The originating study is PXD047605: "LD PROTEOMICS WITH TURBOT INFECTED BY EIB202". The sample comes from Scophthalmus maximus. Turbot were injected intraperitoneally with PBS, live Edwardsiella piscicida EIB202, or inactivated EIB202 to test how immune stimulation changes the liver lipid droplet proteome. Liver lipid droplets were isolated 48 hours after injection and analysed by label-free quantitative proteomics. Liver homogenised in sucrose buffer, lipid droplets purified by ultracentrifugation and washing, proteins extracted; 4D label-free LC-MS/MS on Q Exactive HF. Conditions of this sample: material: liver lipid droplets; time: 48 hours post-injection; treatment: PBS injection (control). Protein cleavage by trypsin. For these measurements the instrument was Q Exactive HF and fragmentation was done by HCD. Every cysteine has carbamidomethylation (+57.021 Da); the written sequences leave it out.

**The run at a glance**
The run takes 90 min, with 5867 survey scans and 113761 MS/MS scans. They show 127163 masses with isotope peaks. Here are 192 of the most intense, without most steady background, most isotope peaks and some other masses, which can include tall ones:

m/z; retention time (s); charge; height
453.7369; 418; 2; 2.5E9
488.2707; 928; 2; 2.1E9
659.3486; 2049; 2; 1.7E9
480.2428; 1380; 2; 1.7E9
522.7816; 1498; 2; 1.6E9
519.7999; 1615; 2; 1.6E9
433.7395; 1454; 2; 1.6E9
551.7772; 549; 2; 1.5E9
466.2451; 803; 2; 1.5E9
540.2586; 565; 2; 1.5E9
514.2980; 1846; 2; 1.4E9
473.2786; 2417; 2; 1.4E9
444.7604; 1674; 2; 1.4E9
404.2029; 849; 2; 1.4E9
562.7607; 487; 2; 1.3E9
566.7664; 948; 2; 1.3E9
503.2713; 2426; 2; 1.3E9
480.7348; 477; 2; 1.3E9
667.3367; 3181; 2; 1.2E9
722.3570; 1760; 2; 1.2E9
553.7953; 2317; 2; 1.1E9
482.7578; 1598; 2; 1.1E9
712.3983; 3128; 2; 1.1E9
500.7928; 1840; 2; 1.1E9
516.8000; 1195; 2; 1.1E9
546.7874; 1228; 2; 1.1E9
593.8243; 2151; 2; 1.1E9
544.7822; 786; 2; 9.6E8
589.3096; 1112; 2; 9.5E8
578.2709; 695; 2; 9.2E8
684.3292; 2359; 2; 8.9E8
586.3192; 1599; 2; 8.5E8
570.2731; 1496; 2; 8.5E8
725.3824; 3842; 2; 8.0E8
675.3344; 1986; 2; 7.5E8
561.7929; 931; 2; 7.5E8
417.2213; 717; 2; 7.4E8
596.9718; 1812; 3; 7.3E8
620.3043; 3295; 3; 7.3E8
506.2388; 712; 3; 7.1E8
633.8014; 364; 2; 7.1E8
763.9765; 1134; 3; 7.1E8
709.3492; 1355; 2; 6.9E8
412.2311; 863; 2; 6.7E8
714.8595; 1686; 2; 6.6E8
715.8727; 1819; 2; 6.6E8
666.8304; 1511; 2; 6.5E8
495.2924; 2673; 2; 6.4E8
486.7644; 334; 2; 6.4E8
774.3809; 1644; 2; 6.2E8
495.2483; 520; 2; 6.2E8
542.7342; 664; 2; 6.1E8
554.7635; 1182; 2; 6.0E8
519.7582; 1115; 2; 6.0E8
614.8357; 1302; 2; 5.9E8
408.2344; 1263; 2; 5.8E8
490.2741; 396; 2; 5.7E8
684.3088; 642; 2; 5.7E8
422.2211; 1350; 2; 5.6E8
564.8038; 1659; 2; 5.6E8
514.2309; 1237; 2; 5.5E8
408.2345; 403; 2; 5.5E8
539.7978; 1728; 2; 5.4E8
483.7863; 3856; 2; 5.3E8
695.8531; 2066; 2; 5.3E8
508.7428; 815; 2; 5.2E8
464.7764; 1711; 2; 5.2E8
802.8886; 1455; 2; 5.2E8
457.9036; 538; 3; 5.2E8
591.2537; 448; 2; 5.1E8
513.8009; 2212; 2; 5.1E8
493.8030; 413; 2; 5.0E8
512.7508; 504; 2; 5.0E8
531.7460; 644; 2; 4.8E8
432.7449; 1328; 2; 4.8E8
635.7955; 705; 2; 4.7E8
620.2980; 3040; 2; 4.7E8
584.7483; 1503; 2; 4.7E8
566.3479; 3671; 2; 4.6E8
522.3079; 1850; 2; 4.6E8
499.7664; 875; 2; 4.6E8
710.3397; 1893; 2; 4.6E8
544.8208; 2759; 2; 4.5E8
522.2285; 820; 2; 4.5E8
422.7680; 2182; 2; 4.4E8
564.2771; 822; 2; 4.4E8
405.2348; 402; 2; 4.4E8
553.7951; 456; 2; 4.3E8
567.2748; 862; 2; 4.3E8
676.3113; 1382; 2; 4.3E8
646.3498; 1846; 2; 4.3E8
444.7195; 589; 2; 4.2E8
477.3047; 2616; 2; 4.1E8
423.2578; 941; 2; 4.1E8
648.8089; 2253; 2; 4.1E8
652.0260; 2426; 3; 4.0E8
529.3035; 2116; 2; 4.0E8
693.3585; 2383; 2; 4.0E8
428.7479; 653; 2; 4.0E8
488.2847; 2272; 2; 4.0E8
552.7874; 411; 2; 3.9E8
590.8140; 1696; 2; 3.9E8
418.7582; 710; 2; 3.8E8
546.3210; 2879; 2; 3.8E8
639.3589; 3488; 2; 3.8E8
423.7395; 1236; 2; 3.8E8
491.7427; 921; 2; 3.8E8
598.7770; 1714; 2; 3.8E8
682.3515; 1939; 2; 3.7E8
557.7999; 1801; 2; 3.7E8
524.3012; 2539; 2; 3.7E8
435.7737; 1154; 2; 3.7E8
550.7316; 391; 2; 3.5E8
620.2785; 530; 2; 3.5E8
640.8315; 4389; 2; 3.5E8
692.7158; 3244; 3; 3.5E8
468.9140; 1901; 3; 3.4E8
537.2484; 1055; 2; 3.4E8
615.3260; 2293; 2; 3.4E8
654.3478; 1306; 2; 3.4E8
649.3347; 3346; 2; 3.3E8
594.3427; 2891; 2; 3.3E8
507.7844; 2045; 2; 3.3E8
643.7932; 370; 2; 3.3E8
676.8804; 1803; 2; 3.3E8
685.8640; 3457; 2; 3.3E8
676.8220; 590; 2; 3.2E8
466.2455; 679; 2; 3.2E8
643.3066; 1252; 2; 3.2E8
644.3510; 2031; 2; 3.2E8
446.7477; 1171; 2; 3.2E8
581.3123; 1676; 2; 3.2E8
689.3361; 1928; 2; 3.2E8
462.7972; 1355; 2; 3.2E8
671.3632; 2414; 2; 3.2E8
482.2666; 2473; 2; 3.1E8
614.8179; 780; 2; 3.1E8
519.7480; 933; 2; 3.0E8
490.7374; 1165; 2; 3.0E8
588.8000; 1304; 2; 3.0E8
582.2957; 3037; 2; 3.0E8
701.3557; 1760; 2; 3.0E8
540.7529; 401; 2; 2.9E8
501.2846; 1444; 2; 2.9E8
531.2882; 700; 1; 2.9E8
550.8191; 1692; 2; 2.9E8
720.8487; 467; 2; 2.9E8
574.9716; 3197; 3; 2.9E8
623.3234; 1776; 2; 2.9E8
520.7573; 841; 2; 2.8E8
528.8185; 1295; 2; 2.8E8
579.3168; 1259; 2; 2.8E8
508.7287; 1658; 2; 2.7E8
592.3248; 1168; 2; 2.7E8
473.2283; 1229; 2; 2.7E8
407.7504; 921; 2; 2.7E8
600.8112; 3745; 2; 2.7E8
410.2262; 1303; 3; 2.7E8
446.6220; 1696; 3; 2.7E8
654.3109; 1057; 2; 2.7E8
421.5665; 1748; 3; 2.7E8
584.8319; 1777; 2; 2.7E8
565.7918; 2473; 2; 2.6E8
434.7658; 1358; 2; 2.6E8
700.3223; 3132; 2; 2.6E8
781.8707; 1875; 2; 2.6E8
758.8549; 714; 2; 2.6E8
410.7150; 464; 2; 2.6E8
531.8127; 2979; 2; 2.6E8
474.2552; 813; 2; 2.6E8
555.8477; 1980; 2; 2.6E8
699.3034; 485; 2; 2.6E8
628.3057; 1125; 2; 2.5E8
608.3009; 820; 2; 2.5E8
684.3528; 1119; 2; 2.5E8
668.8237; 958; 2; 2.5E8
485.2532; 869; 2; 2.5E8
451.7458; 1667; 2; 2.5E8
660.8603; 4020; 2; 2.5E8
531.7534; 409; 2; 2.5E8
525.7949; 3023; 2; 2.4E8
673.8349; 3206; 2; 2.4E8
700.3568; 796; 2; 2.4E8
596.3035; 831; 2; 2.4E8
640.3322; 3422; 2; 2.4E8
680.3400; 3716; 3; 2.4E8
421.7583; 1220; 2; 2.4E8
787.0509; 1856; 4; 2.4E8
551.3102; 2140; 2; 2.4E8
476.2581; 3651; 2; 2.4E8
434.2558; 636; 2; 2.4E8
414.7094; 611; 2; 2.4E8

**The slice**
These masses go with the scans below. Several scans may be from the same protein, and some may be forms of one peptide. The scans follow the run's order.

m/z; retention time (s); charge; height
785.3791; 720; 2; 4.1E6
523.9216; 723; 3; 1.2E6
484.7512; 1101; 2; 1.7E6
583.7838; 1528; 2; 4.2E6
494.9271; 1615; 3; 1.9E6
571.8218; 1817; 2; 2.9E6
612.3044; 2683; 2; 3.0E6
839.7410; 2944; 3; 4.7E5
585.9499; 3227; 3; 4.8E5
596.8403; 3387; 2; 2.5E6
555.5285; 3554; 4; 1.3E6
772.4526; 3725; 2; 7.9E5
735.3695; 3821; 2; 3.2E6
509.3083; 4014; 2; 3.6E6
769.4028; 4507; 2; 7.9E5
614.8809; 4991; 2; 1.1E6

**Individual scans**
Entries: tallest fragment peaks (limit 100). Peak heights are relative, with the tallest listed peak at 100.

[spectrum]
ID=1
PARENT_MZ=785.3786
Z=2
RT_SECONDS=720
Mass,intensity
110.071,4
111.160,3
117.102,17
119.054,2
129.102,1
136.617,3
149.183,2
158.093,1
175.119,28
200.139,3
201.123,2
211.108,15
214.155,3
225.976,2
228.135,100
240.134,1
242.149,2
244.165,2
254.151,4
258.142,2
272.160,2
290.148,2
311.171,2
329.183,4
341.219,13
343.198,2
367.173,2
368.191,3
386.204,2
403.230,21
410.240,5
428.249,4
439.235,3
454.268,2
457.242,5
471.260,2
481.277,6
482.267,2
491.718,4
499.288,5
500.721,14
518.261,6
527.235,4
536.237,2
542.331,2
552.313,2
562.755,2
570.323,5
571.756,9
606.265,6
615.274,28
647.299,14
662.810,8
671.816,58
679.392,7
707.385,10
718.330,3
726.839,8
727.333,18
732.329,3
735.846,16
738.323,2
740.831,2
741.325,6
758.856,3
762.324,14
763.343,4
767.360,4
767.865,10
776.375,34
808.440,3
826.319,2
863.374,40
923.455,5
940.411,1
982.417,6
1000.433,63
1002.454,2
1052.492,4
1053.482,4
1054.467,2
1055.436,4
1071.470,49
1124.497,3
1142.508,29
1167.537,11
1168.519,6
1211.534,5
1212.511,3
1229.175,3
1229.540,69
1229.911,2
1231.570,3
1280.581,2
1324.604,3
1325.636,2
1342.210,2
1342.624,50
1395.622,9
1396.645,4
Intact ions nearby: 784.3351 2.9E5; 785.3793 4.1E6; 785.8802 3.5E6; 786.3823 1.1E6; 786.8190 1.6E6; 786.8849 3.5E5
Proposed peptide: VQISAAHTDEDIDR
How sure: near certain
Annotation: {"175.119": "y1", "290.148": "y2", "403.230": "y3", "518.261": "y4", "647.299": "y5", "762.324": "y6", "863.374": "y7", "1000.433": "y8", "500.721": "y8++", "1071.470": "y9", "536.237": "y9++", "1142.508": "y10", "571.756": "y10++", "1229.540": "y11", "615.274": "y11++", "1342.624": "y12", "671.816": "y12++", "735.846": "y13++", "228.135": "b2", "341.219": "b3", "428.249": "b4", "499.288": "b5", "570.323": "b6", "707.385": "b7", "808.440": "b8", "923.455": "b9", "1052.492": "b10", "1167.537": "b11", "158.093": "y1-NH3", "386.204": "y3-NH3", "982.417": "y8-H2O", "491.718": "y8-H2O++", "527.235": "y9-H2O++", "1124.497": "y10-H2O", "562.755": "y10-H2O++", "1211.534": "y11-H2O", "1212.511": "y11-NH3", "606.265": "y11-H2O++", "1324.604": "y12-H2O", "662.810": "y12-H2O++", "726.839": "y13-H2O++", "727.333": "y13-NH3++", "211.108": "b2-NH3", "410.240": "b4-H2O", "481.277": "b5-H2O", "482.267": "b5-NH3", "552.313": "b6-H2O", "200.139": "a2", "542.331": "a6", "679.392": "a7", "776.375": "parent-H2O++", "201.123": "internal-IS", "214.155": "internal-QI-CO", "242.149": "internal-QI", "254.151": "internal-ISA-H2O", "272.160": "internal-ISA", "311.171": "internal-QIS-H2O", "329.183": "internal-QIS", "343.198": "internal-ISAA", "367.173": "internal-SAAH", "110.071": "immonium H"}

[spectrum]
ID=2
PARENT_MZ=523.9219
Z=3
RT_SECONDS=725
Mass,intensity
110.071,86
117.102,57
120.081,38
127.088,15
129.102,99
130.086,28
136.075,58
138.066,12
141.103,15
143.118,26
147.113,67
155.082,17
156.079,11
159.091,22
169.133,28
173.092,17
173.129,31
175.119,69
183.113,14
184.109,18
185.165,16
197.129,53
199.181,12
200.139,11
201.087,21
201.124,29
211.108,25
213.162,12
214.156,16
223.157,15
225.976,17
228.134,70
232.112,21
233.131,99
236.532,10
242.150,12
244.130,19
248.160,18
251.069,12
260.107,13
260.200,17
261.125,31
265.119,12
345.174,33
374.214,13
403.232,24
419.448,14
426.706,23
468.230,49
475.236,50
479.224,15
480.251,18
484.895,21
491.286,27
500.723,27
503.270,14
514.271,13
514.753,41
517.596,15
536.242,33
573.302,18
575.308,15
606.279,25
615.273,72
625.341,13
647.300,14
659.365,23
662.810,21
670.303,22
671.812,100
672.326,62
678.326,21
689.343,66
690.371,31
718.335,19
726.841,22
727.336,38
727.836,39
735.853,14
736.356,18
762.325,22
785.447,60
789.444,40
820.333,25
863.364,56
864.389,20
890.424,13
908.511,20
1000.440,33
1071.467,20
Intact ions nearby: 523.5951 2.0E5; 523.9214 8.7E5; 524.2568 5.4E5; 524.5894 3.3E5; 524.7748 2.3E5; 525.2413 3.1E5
The same neutral mass as scan 1, at another charge and at about the same time. The peaks in common include that scan's y7, y8, y8++, y9, y9++, y11++, y12++ and y13++.
Proposed peptide: VQISAAHTDEDIDR
How sure: near certain
Annotation: {"175.119": "y1", "403.232": "y3", "647.300": "y5", "762.325": "y6", "863.364": "y7", "1000.440": "y8", "500.723": "y8++", "1071.467": "y9", "536.242": "y9++", "615.273": "y11++", "671.812": "y12++", "735.853": "y13++", "228.134": "b2", "606.279": "y11-H2O++", "662.810": "y12-H2O++", "726.841": "y13-H2O++", "727.336": "y13-NH3++", "211.108": "b2-NH3", "200.139": "a2", "110.071": "immonium H", "727.836": "y13-NH3++ 13C", "736.356": "y13++ 13C"}

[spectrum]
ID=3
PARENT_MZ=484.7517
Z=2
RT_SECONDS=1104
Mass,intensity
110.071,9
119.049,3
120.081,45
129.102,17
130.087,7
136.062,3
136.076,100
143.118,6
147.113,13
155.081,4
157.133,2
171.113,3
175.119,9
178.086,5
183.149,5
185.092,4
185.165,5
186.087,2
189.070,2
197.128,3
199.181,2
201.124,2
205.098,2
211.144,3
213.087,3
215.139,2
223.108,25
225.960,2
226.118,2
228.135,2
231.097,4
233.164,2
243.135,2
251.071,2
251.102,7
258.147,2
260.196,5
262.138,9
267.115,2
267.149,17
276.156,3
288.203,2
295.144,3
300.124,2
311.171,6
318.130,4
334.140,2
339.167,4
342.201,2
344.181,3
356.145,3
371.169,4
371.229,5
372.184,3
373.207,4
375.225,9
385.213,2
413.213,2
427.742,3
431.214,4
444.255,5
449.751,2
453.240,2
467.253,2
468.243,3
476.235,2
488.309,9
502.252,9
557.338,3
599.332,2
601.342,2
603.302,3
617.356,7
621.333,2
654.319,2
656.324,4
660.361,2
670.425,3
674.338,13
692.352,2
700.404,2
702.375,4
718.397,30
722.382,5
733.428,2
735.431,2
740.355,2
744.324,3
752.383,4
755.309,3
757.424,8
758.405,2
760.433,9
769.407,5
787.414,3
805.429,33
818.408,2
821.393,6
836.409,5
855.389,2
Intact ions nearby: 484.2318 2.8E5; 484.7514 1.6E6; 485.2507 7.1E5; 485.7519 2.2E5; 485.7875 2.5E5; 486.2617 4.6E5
Proposed peptide: YSTELLDK
How sure: near certain
Annotation: {"147.113": "y1", "262.138": "y2", "375.225": "y3", "488.309": "y4", "617.356": "y5", "718.397": "y6", "805.429": "y7", "251.102": "b2", "129.102": "y1-H2O", "130.087": "y1-NH3", "787.414": "y7-H2O", "334.140": "b3-H2O", "223.108": "a2", "476.235": "parent-NH3++", "213.087": "internal-TE-H2O", "215.139": "internal-EL-CO", "231.097": "internal-TE", "243.135": "internal-EL", "318.130": "internal-STE", "342.201": "internal-LLD", "344.181": "internal-TEL", "431.214": "internal-STEL", "136.076": "immonium Y"}

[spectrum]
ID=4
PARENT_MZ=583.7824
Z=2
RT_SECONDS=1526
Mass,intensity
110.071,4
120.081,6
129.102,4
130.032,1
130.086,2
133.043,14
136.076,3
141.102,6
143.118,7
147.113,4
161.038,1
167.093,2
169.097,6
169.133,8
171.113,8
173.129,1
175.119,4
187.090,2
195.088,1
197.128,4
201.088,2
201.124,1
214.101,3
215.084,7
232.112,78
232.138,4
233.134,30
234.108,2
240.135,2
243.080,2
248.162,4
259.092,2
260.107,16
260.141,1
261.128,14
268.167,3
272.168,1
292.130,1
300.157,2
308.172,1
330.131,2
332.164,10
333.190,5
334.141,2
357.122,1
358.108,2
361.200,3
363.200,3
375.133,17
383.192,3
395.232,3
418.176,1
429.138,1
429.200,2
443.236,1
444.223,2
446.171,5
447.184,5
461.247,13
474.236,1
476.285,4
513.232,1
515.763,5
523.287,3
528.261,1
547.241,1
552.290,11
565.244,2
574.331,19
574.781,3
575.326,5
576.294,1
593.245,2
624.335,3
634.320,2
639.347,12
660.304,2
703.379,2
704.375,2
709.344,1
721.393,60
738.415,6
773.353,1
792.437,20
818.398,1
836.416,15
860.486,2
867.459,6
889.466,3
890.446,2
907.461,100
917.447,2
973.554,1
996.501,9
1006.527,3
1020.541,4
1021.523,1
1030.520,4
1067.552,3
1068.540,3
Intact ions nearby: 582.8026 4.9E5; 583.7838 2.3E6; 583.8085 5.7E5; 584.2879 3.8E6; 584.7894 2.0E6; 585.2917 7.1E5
Proposed peptide: CVDAFIQTGR
How sure: near certain
Annotation: {"175.119": "y1", "232.138": "y2", "333.190": "y3", "461.247": "y4", "574.331": "y5", "721.393": "y6", "361.200": "y6++", "792.437": "y7", "907.461": "y8", "1006.527": "y9", "260.107": "b2", "375.133": "b3", "446.171": "b4", "593.245": "b5", "443.236": "y4-H2O", "444.223": "y4-NH3", "704.375": "y6-NH3", "890.446": "y8-NH3", "357.122": "b3-H2O", "133.043": "a1", "232.112": "a2", "418.176": "a4", "565.244": "a5", "574.781": "parent-H2O++", "334.141": "internal-DAF", "120.081": "immonium F"}
Another precursor seems to contribute: M(ox)LADPTGAFTK/2 at m/z 584.29, with y1 147.113, y2 248.162, b2 261.128, b3 332.164, y3 395.232, y5 523.287, y6 624.335, b8 773.353, y8 836.416, y10 1020.541

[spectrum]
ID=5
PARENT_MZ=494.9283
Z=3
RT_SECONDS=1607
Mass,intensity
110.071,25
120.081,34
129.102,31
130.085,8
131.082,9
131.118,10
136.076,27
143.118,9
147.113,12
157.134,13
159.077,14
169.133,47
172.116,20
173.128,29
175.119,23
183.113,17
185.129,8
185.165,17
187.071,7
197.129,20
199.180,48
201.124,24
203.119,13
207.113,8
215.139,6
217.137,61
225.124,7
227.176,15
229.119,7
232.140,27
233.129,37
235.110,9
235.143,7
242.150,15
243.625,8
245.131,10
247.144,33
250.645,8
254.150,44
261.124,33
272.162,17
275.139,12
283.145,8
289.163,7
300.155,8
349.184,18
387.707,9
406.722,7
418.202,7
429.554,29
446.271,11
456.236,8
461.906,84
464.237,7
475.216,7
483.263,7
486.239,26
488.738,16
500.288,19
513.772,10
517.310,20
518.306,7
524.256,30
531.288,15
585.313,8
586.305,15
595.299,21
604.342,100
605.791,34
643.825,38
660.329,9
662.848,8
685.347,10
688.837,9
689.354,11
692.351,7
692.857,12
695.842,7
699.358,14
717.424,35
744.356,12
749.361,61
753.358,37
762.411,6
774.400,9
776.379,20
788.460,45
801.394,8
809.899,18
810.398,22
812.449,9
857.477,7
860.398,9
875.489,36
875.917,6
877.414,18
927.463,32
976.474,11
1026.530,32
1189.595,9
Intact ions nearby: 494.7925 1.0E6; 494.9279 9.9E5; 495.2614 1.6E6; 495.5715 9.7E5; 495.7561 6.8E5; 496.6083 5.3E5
Proposed peptide: VPPYVDLNVHSSR
How sure: near certain
Annotation: {"175.119": "y1", "349.184": "y3", "486.239": "y4", "243.625": "y4++", "585.313": "y5", "699.358": "y6", "812.449": "y7", "406.722": "y7++", "927.463": "y8", "464.237": "y8++", "1026.530": "y9", "513.772": "y9++", "1189.595": "y10", "595.299": "y10++", "643.825": "y11++", "429.554": "y11+++", "692.351": "y12++", "461.906": "y12+++", "197.129": "b2", "235.110": "y4-NH3++", "586.305": "y10-H2O++", "169.133": "a2", "475.216": "internal-PYVD", "110.071": "immonium H", "136.076": "immonium Y"}
Another precursor seems to contribute: LSALSASLAR/2 at m/z 494.79, with b2 201.124, b3 272.162, y4 446.271, y5 517.310, y6 604.342, y7 717.424, y8 788.460

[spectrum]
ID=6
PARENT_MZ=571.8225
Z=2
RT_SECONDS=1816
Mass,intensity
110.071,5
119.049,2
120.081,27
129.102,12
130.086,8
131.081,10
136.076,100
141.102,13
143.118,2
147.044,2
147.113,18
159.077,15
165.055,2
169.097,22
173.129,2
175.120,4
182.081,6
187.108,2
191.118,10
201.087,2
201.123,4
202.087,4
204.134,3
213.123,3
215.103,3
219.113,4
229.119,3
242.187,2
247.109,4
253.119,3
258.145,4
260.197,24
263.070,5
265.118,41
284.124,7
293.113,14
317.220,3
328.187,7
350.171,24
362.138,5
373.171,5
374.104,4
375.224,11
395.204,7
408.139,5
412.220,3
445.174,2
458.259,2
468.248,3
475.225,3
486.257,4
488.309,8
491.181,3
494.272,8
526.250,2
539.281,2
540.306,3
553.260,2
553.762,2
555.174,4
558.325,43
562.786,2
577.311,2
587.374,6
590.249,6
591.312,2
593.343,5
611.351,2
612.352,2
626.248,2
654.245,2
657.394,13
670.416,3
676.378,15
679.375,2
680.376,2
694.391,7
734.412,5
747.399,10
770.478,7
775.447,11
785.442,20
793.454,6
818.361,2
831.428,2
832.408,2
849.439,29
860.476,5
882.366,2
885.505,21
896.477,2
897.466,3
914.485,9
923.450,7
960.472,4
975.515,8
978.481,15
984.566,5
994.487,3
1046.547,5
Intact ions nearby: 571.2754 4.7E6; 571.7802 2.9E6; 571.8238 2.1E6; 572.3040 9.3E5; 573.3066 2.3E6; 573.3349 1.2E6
Proposed peptide: SAVDLVPGTGVK
How sure: near certain
Annotation: {"147.113": "y1", "558.325": "y6", "657.394": "y7", "770.478": "y8", "885.505": "y9", "984.566": "y10", "159.077": "b2", "258.145": "b3", "373.171": "b4", "486.257": "b5", "897.466": "b10", "129.102": "y1-H2O", "130.086": "y1-NH3", "468.248": "b5-H2O", "131.081": "a2", "458.259": "a5"}
Another precursor seems to contribute: YEDM(ox)VLDLK/2 at m/z 571.28, with y2 260.197, b2 293.113, y3 375.224, b3 408.139, y4 488.309, b4 555.174, y5 587.374, b5 654.245, y6 734.412, y7 849.439, y8 978.481

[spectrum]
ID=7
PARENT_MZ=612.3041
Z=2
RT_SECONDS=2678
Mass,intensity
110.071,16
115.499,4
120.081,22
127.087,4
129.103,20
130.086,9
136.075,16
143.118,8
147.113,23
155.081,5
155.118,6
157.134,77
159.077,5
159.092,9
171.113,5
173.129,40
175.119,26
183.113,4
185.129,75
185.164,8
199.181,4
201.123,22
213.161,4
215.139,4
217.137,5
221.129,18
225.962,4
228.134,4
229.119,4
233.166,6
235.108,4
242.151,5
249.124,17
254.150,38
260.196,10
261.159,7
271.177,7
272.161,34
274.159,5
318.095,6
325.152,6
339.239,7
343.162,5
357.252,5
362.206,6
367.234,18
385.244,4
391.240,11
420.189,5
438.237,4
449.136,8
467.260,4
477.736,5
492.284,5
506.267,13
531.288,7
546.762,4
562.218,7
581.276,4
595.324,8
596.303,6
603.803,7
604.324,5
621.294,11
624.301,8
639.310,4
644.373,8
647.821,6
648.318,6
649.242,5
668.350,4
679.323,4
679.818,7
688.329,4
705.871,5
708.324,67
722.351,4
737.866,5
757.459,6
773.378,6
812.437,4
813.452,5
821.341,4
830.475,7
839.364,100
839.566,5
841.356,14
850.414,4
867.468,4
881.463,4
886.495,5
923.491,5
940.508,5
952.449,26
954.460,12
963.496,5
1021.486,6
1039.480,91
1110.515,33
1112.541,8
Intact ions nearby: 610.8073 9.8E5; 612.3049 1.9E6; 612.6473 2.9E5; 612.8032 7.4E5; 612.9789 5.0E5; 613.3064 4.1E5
Proposed peptide: LASLMSDDMLK
How sure: near certain
Annotation: {"147.113": "y1", "260.196": "y2", "391.240": "y3", "506.267": "y4", "621.294": "y5", "708.324": "y6", "839.364": "y7", "420.189": "y7++", "952.449": "y8", "1039.480": "y9", "1110.515": "y10", "185.129": "b2", "272.161": "b3", "385.244": "b4", "129.103": "y1-H2O", "130.086": "y1-NH3", "546.762": "y10-H2O++", "254.150": "b3-H2O", "367.234": "b4-H2O", "157.134": "a2", "357.252": "a4", "159.077": "internal-AS", "173.129": "internal-SL-CO", "183.113": "internal-SL-H2O", "201.123": "internal-SL", "318.095": "internal-SDD", "449.136": "internal-MSDD"}

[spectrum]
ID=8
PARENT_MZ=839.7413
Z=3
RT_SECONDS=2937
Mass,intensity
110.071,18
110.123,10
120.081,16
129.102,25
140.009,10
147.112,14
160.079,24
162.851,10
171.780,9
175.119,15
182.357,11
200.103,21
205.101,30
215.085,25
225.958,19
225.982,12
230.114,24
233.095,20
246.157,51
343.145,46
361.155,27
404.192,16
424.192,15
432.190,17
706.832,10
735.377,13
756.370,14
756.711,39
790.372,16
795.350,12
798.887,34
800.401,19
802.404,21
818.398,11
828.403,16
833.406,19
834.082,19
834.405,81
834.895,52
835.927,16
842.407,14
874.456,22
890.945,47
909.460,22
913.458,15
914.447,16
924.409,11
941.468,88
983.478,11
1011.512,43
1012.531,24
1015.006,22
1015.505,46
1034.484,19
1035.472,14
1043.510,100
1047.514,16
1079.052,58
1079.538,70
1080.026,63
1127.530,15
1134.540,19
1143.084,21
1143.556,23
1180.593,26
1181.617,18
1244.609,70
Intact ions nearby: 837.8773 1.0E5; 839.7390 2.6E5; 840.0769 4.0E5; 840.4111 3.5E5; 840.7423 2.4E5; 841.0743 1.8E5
Proposed peptide: MTQAGFTIAGSAHPICPVM(ox)LGDAR
How sure: near certain
Annotation: {"175.119": "y1", "246.157": "y2", "874.456": "y8", "1034.484": "y9", "1244.609": "y11", "798.887": "y15++", "834.405": "y16++", "890.945": "y17++", "941.468": "y18++", "1015.006": "y19++", "1043.510": "y20++", "1079.052": "y21++", "233.095": "b2", "361.155": "b3", "432.190": "b4", "790.372": "y15-NH3++", "802.404": "y16-CH4SO++", "1011.512": "y20-CH4SO++", "1134.540": "y22-NH3++", "215.085": "b2-H2O", "343.145": "b3-H2O", "1127.530": "b22-H2O++", "205.101": "a2", "200.103": "internal-QA", "230.114": "internal-TQ", "404.192": "internal-QAGF", "110.071": "immonium H", "120.081": "immonium F", "1015.505": "y19++ 13C"}

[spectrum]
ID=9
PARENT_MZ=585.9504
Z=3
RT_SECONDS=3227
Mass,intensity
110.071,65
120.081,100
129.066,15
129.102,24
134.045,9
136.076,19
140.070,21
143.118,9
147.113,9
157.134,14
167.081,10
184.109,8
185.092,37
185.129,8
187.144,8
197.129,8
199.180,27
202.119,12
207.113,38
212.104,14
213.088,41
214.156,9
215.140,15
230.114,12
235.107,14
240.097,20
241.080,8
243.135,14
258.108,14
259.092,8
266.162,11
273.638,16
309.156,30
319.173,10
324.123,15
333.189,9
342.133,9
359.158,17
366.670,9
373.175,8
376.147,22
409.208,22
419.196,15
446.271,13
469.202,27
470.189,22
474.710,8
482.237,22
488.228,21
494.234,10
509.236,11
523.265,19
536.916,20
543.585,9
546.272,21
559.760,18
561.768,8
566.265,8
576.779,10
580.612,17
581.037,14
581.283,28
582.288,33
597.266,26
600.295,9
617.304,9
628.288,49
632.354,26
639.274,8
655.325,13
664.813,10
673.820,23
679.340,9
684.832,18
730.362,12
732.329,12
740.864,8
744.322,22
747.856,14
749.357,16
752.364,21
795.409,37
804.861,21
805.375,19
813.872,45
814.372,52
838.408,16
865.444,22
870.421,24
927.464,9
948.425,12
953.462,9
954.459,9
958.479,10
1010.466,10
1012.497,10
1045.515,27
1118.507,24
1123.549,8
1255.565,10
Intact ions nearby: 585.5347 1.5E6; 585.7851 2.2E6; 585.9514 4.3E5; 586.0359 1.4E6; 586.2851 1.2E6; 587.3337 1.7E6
Proposed peptide: ALSEHVDLFFDYSGR
How sure: very likely
Annotation: {"319.173": "y3", "482.237": "y4", "597.266": "y5", "185.129": "b2", "752.364": "b7", "865.444": "b8", "494.234": "y8-NH3++", "157.134": "a2", "110.071": "immonium H", "120.081": "immonium F", "136.076": "immonium Y"}

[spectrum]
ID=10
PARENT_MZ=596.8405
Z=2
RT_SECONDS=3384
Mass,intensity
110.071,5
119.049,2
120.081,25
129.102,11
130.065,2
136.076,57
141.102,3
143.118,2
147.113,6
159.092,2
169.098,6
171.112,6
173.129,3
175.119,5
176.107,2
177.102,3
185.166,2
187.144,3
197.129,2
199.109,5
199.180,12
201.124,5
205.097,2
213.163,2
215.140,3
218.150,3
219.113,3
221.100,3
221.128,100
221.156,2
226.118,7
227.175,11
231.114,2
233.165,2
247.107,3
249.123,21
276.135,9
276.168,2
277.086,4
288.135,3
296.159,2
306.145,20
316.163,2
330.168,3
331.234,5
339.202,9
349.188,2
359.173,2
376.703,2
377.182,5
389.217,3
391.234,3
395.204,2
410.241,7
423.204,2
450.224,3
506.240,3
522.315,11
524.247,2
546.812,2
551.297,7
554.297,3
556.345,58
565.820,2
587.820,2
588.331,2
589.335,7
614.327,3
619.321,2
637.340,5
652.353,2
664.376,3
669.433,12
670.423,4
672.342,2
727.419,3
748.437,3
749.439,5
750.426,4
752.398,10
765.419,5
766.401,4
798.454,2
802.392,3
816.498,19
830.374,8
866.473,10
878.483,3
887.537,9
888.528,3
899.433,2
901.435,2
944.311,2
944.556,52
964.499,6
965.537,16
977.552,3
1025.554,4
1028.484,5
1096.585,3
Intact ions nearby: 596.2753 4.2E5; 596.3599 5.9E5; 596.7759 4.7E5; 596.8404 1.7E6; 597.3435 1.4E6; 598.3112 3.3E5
Proposed peptide: TFGAFIPQIAK
How sure: near certain
Annotation: {"147.113": "y1", "218.150": "y2", "331.234": "y3", "556.345": "y5", "669.433": "y6", "816.498": "y7", "887.537": "y8", "944.556": "y9", "249.123": "b2", "306.145": "b3", "377.182": "b4", "524.247": "b5", "637.340": "b6", "129.102": "y1-H2O", "201.124": "y2-NH3", "231.114": "b2-H2O", "288.135": "b3-H2O", "359.173": "b4-H2O", "506.240": "b5-H2O", "619.321": "b6-H2O", "221.128": "a2", "349.188": "a4", "588.331": "parent-NH3++", "177.102": "internal-FG-CO", "205.097": "internal-FG", "219.113": "internal-AF", "226.118": "internal-PQ", "276.135": "internal-FGA", "339.202": "internal-IPQ", "389.217": "internal-GAFI", "410.241": "internal-PQIA", "423.204": "internal-FGAF", "120.081": "immonium F"}

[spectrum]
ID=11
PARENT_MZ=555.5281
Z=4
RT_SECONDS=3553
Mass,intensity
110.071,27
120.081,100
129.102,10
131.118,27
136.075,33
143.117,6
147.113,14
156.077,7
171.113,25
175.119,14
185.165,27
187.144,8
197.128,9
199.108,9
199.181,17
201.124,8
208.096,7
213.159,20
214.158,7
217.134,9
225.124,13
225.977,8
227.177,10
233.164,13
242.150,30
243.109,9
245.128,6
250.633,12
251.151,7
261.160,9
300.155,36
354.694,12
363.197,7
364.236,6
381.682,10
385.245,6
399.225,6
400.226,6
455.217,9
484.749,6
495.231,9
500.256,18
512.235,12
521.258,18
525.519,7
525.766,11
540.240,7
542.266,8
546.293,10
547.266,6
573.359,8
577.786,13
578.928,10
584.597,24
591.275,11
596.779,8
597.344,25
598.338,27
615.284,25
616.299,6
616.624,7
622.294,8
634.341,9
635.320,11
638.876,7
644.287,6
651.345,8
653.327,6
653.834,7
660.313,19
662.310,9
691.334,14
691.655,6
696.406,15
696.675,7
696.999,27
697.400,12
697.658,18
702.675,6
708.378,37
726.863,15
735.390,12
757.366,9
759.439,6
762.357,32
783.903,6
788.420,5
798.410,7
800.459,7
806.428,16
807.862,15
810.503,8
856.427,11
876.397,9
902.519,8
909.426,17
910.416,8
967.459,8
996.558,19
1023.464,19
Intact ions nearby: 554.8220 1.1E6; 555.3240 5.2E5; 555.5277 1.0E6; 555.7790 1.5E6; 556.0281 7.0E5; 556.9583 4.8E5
Proposed peptide: LQILHSEEFVNFFDHSTR
How sure: near certain
Annotation: {"175.119": "y1", "363.197": "y3", "500.256": "y4", "250.633": "y4++", "615.284": "y5", "762.357": "y6", "381.682": "y6++", "909.426": "y7", "455.217": "y7++", "1023.464": "y8", "512.235": "y8++", "807.862": "y13++", "876.397": "y14++", "584.597": "y14+++", "622.294": "y15+++", "702.675": "y17+++", "242.150": "b2", "225.124": "b2-NH3", "214.158": "a2", "364.236": "internal-ILH", "110.071": "immonium H", "120.081": "immonium F"}
Another precursor seems to contribute: RGVM(ox)MAVETVIAELK/3 at m/z 554.97, with y1 147.113, y5 573.359, b5 591.275, b6 662.310, y8 902.519

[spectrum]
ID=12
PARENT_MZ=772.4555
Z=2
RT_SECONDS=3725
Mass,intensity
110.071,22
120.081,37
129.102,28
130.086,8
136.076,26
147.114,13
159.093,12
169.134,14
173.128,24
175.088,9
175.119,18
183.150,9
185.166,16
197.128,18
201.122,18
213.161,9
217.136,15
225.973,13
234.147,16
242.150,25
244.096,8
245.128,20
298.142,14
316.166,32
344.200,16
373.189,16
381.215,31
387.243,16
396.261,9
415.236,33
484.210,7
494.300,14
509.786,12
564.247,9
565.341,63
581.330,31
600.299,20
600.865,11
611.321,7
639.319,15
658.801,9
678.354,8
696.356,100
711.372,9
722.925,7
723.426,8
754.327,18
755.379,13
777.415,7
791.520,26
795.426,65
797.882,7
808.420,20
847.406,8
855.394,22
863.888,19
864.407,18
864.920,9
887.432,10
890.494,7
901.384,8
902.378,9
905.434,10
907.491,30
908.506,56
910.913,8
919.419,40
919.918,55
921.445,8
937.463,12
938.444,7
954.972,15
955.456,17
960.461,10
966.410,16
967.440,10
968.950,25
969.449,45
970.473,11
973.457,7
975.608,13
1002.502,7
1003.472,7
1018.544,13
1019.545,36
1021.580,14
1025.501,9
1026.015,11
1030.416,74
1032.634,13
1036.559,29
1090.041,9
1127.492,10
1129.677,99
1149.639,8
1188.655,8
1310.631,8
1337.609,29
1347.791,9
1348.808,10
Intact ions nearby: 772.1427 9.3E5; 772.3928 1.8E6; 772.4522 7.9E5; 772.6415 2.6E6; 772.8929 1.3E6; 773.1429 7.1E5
Proposed peptide: VPFAPGPSPPPLLVR
How sure: near certain
Annotation: {"175.119": "y1", "791.520": "y7", "396.261": "y7++", "975.608": "y9", "1032.634": "y10", "1129.677": "y11", "565.341": "y11++", "600.865": "y12++", "1347.791": "y13", "722.925": "y14++", "197.128": "b2", "344.200": "b3", "415.236": "b4", "169.134": "a2", "387.243": "a4", "120.081": "immonium F", "723.426": "y14++ 13C"}

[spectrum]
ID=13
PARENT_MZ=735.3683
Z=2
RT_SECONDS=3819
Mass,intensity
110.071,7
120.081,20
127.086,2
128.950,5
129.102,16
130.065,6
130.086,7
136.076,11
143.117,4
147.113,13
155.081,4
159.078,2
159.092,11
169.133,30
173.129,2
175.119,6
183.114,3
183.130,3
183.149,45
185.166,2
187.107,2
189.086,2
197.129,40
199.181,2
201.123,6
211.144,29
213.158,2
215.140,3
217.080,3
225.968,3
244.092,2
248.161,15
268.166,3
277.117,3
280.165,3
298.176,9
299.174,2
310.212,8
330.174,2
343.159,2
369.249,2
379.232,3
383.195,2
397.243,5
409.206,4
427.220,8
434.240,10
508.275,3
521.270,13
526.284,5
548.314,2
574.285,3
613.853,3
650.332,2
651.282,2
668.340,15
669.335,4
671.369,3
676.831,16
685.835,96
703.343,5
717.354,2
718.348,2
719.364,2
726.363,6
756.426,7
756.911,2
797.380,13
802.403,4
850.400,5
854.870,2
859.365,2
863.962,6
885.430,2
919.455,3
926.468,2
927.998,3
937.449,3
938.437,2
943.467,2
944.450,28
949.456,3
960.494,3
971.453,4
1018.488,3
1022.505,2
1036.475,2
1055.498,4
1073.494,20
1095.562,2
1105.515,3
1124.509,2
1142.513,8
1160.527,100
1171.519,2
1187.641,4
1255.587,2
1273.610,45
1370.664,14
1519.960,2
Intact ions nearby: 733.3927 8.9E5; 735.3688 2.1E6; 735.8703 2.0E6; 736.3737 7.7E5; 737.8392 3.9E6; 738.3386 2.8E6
Proposed peptide: VPLSEFEFSWTK
How sure: near certain
Annotation: {"147.113": "y1", "248.161": "y2", "434.240": "y3", "521.270": "y4", "668.340": "y5", "797.380": "y6", "944.450": "y7", "1073.494": "y8", "1160.527": "y9", "1273.610": "y10", "1370.664": "y11", "685.835": "y11++", "197.129": "b2", "310.212": "b3", "397.243": "b4", "526.284": "b5", "802.403": "b7", "129.102": "y1-H2O", "130.086": "y1-NH3", "650.332": "y5-H2O", "1142.513": "y9-H2O", "1255.587": "y10-H2O", "676.831": "y11-H2O++", "379.232": "b4-H2O", "508.275": "b5-H2O", "1018.488": "b9-H2O", "169.133": "a2", "369.249": "a4", "726.363": "parent-H2O++", "173.129": "internal-LS-CO", "183.114": "internal-LS-H2O", "183.149": "internal-PL-CO", "189.086": "internal-SE-CO", "201.123": "internal-LS", "211.144": "internal-PL", "217.080": "internal-SE", "277.117": "internal-EF", "280.165": "internal-PLS-H2O", "298.176": "internal-PLS", "427.220": "internal-PLSE", "574.285": "internal-PLSEF", "120.081": "immonium F", "159.092": "immonium W"}

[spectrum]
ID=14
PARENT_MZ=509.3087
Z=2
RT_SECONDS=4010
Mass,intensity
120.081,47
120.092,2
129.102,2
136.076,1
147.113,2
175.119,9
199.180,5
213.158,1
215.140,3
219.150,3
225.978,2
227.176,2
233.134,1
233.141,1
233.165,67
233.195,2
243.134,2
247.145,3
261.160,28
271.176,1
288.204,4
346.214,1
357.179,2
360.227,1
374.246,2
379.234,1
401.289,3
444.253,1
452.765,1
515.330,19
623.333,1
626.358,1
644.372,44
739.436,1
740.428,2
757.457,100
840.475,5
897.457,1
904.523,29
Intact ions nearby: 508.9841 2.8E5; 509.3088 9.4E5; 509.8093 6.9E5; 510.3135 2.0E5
Proposed peptide: LFLENLLR
How sure: near certain
Annotation: {"175.119": "y1", "288.204": "y2", "401.289": "y3", "515.330": "y4", "644.372": "y5", "757.457": "y6", "379.234": "y6++", "904.523": "y7", "452.765": "y7++", "261.160": "b2", "374.246": "b3", "271.176": "y2-NH3", "626.358": "y5-H2O", "739.436": "y6-H2O", "740.428": "y6-NH3", "444.253": "y7-NH3++", "233.165": "a2", "199.180": "internal-LL-CO", "215.140": "internal-LE-CO", "227.176": "internal-LL", "243.134": "internal-LE", "357.179": "internal-LEN", "120.081": "immonium F"}

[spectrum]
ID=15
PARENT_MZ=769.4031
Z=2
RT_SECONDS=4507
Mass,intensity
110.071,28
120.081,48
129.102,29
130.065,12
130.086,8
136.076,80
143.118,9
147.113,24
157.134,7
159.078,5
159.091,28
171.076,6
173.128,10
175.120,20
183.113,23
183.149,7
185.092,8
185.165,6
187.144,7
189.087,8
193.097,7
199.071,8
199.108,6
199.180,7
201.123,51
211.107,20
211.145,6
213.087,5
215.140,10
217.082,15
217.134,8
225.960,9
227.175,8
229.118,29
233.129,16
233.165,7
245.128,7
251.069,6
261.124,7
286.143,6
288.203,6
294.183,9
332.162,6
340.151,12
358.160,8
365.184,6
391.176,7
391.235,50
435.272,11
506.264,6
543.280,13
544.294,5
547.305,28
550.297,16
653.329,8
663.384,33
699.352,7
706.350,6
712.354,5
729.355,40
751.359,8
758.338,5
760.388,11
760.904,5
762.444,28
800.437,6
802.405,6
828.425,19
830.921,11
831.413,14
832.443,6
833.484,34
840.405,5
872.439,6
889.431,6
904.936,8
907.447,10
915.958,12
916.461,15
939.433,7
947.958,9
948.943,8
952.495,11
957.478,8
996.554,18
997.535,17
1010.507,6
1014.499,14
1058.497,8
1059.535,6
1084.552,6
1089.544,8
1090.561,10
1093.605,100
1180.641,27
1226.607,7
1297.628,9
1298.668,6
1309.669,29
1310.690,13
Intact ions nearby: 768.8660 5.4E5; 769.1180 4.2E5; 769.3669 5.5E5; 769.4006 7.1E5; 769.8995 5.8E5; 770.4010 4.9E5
Proposed peptide: EVESPYAVLDFIR
How sure: very likely
Annotation: {"175.120": "y1", "288.203": "y2", "435.272": "y3", "550.297": "y4", "663.384": "y5", "762.444": "y6", "833.484": "y7", "996.554": "y8", "1093.605": "y9", "547.305": "y9++", "1180.641": "y10", "1309.669": "y11", "229.118": "b2", "358.160": "b3", "211.107": "b2-H2O", "340.151": "b3-H2O", "758.338": "b7-H2O", "201.123": "a2", "760.388": "parent-H2O++", "185.092": "internal-SP", "189.087": "internal-ES-CO", "199.071": "internal-ES-H2O", "217.082": "internal-ES", "233.129": "internal-PY-CO", "261.124": "internal-PY", "332.162": "internal-PYA", "120.081": "immonium F", "136.076": "immonium Y"}

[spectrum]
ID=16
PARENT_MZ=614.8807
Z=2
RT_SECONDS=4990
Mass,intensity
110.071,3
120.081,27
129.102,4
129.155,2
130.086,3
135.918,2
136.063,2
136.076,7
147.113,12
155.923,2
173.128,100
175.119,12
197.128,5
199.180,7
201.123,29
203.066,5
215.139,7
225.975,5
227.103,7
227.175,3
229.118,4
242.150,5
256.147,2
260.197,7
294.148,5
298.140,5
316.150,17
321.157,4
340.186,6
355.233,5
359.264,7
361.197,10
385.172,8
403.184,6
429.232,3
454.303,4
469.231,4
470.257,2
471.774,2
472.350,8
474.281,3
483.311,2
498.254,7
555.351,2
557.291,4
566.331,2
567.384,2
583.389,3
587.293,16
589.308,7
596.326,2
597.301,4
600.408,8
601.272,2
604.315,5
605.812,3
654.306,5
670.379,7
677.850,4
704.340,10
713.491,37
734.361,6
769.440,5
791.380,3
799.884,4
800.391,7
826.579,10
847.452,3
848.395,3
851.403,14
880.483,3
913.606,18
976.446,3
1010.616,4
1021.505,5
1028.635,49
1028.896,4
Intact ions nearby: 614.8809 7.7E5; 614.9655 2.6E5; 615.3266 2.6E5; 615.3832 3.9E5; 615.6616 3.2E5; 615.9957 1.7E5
Proposed peptide: SLDSILQLVLK
How sure: near certain
Annotation: {"147.113": "y1", "260.197": "y2", "359.264": "y3", "472.350": "y4", "600.408": "y5", "713.491": "y6", "826.579": "y7", "913.606": "y8", "1028.635": "y9", "201.123": "b2", "316.150": "b3", "403.184": "b4", "129.102": "y1-H2O", "130.086": "y1-NH3", "1010.616": "y9-H2O", "298.140": "b3-H2O", "385.172": "b4-H2O", "498.254": "b5-H2O", "173.128": "a2", "199.180": "internal-IL-CO", "203.066": "internal-DS", "227.175": "internal-IL", "229.118": "internal-LD", "242.150": "internal-LQ", "355.233": "internal-ILQ", "429.232": "internal-LDSI", "454.303": "internal-LQLV"}

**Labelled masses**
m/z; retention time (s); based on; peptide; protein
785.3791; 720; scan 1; VQISAAHTDEDIDR; 2-amino-3-ketobutyrate coenzyme A ligase, mitochondrial (A0A6A4SKJ2)
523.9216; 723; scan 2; VQISAAHTDEDIDR; 2-amino-3-ketobutyrate coenzyme A ligase, mitochondrial (A0A6A4SKJ2)
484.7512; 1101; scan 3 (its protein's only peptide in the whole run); YSTELLDK; CDKN2AIPNL (rests on one peptide)
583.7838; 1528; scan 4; CVDAFIQTGR; 2-amino-3-ketobutyrate coenzyme A ligase, mitochondrial (A0A6A4SKJ2)
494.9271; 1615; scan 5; VPPYVDLNVHSSR; ddx18
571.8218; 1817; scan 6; SAVDLVPGTGVK; Bactericidal permeability-increasing protein (A0A8D3B3H3)
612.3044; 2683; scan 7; LASLMSDDMLK; 2-amino-3-ketobutyrate coenzyme A ligase, mitochondrial (A0A6A4SKJ2)
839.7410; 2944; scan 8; MTQAGFTIAGSAHPICPVM(ox)LGDAR; 2-amino-3-ketobutyrate coenzyme A ligase, mitochondrial (A0A6A4SKJ2)
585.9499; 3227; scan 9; ALSEHVDLFFDYSGR; Putative cytoplasmic dynein 1 intermediate chain 2 (A0A2U9CAR6)
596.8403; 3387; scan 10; TFGAFIPQIAK; Bactericidal permeability-increasing protein (A0A8D3B3H3)
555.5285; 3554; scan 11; LQILHSEEFVNFFDHSTR; Putative cytoplasmic dynein 1 intermediate chain 2 (A0A2U9CAR6)
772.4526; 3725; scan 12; VPFAPGPSPPPLLVR; GYF domain-containing protein (A0A6A4T7Q5)
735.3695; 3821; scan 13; VPLSEFEFSWTK; ddx18
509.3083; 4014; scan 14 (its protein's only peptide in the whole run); LFLENLLR; dgat1b (rests on one peptide)
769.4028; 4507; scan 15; EVESPYAVLDFIR; GYF domain-containing protein (A0A6A4T7Q5)
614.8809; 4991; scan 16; SLDSILQLVLK; Bactericidal permeability-increasing protein (A0A8D3B3H3)

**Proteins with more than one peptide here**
- Scans 1, 2, 4, 7 and 8: 4 peptides of 2-amino-3-ketobutyrate coenzyme A ligase, mitochondrial (F2P81_014660, A0A6A4SKJ2). These scans cover residues 977-1011 and 1033-1056 of its 1062 residues.
- Scans 5 and 13: 2 peptides of ATP-dependent RNA helicase (ddx18, A0A8D2ZI83). These scans cover residues 574-585 and 645-657 of its 699 residues.
- Scans 6, 10 and 16: 3 peptides of Bactericidal permeability-increasing protein (LOC118310107, A0A8D3B3H3). These scans cover residues 95-106, 324-334 and 427-437 of its 484 residues.
- Scans 9 and 11: 2 peptides of Putative cytoplasmic dynein 1 intermediate chain 2 (SMAX5B_018563, A0A2U9CAR6). These scans cover residues 478-495 and 500-514 of its 902 residues.
- Scans 12 and 15: 2 peptides of GYF domain-containing protein (F2P81_009585, A0A6A4T7Q5). These scans cover residues 530-544 and 816-828 of its 1296 residues.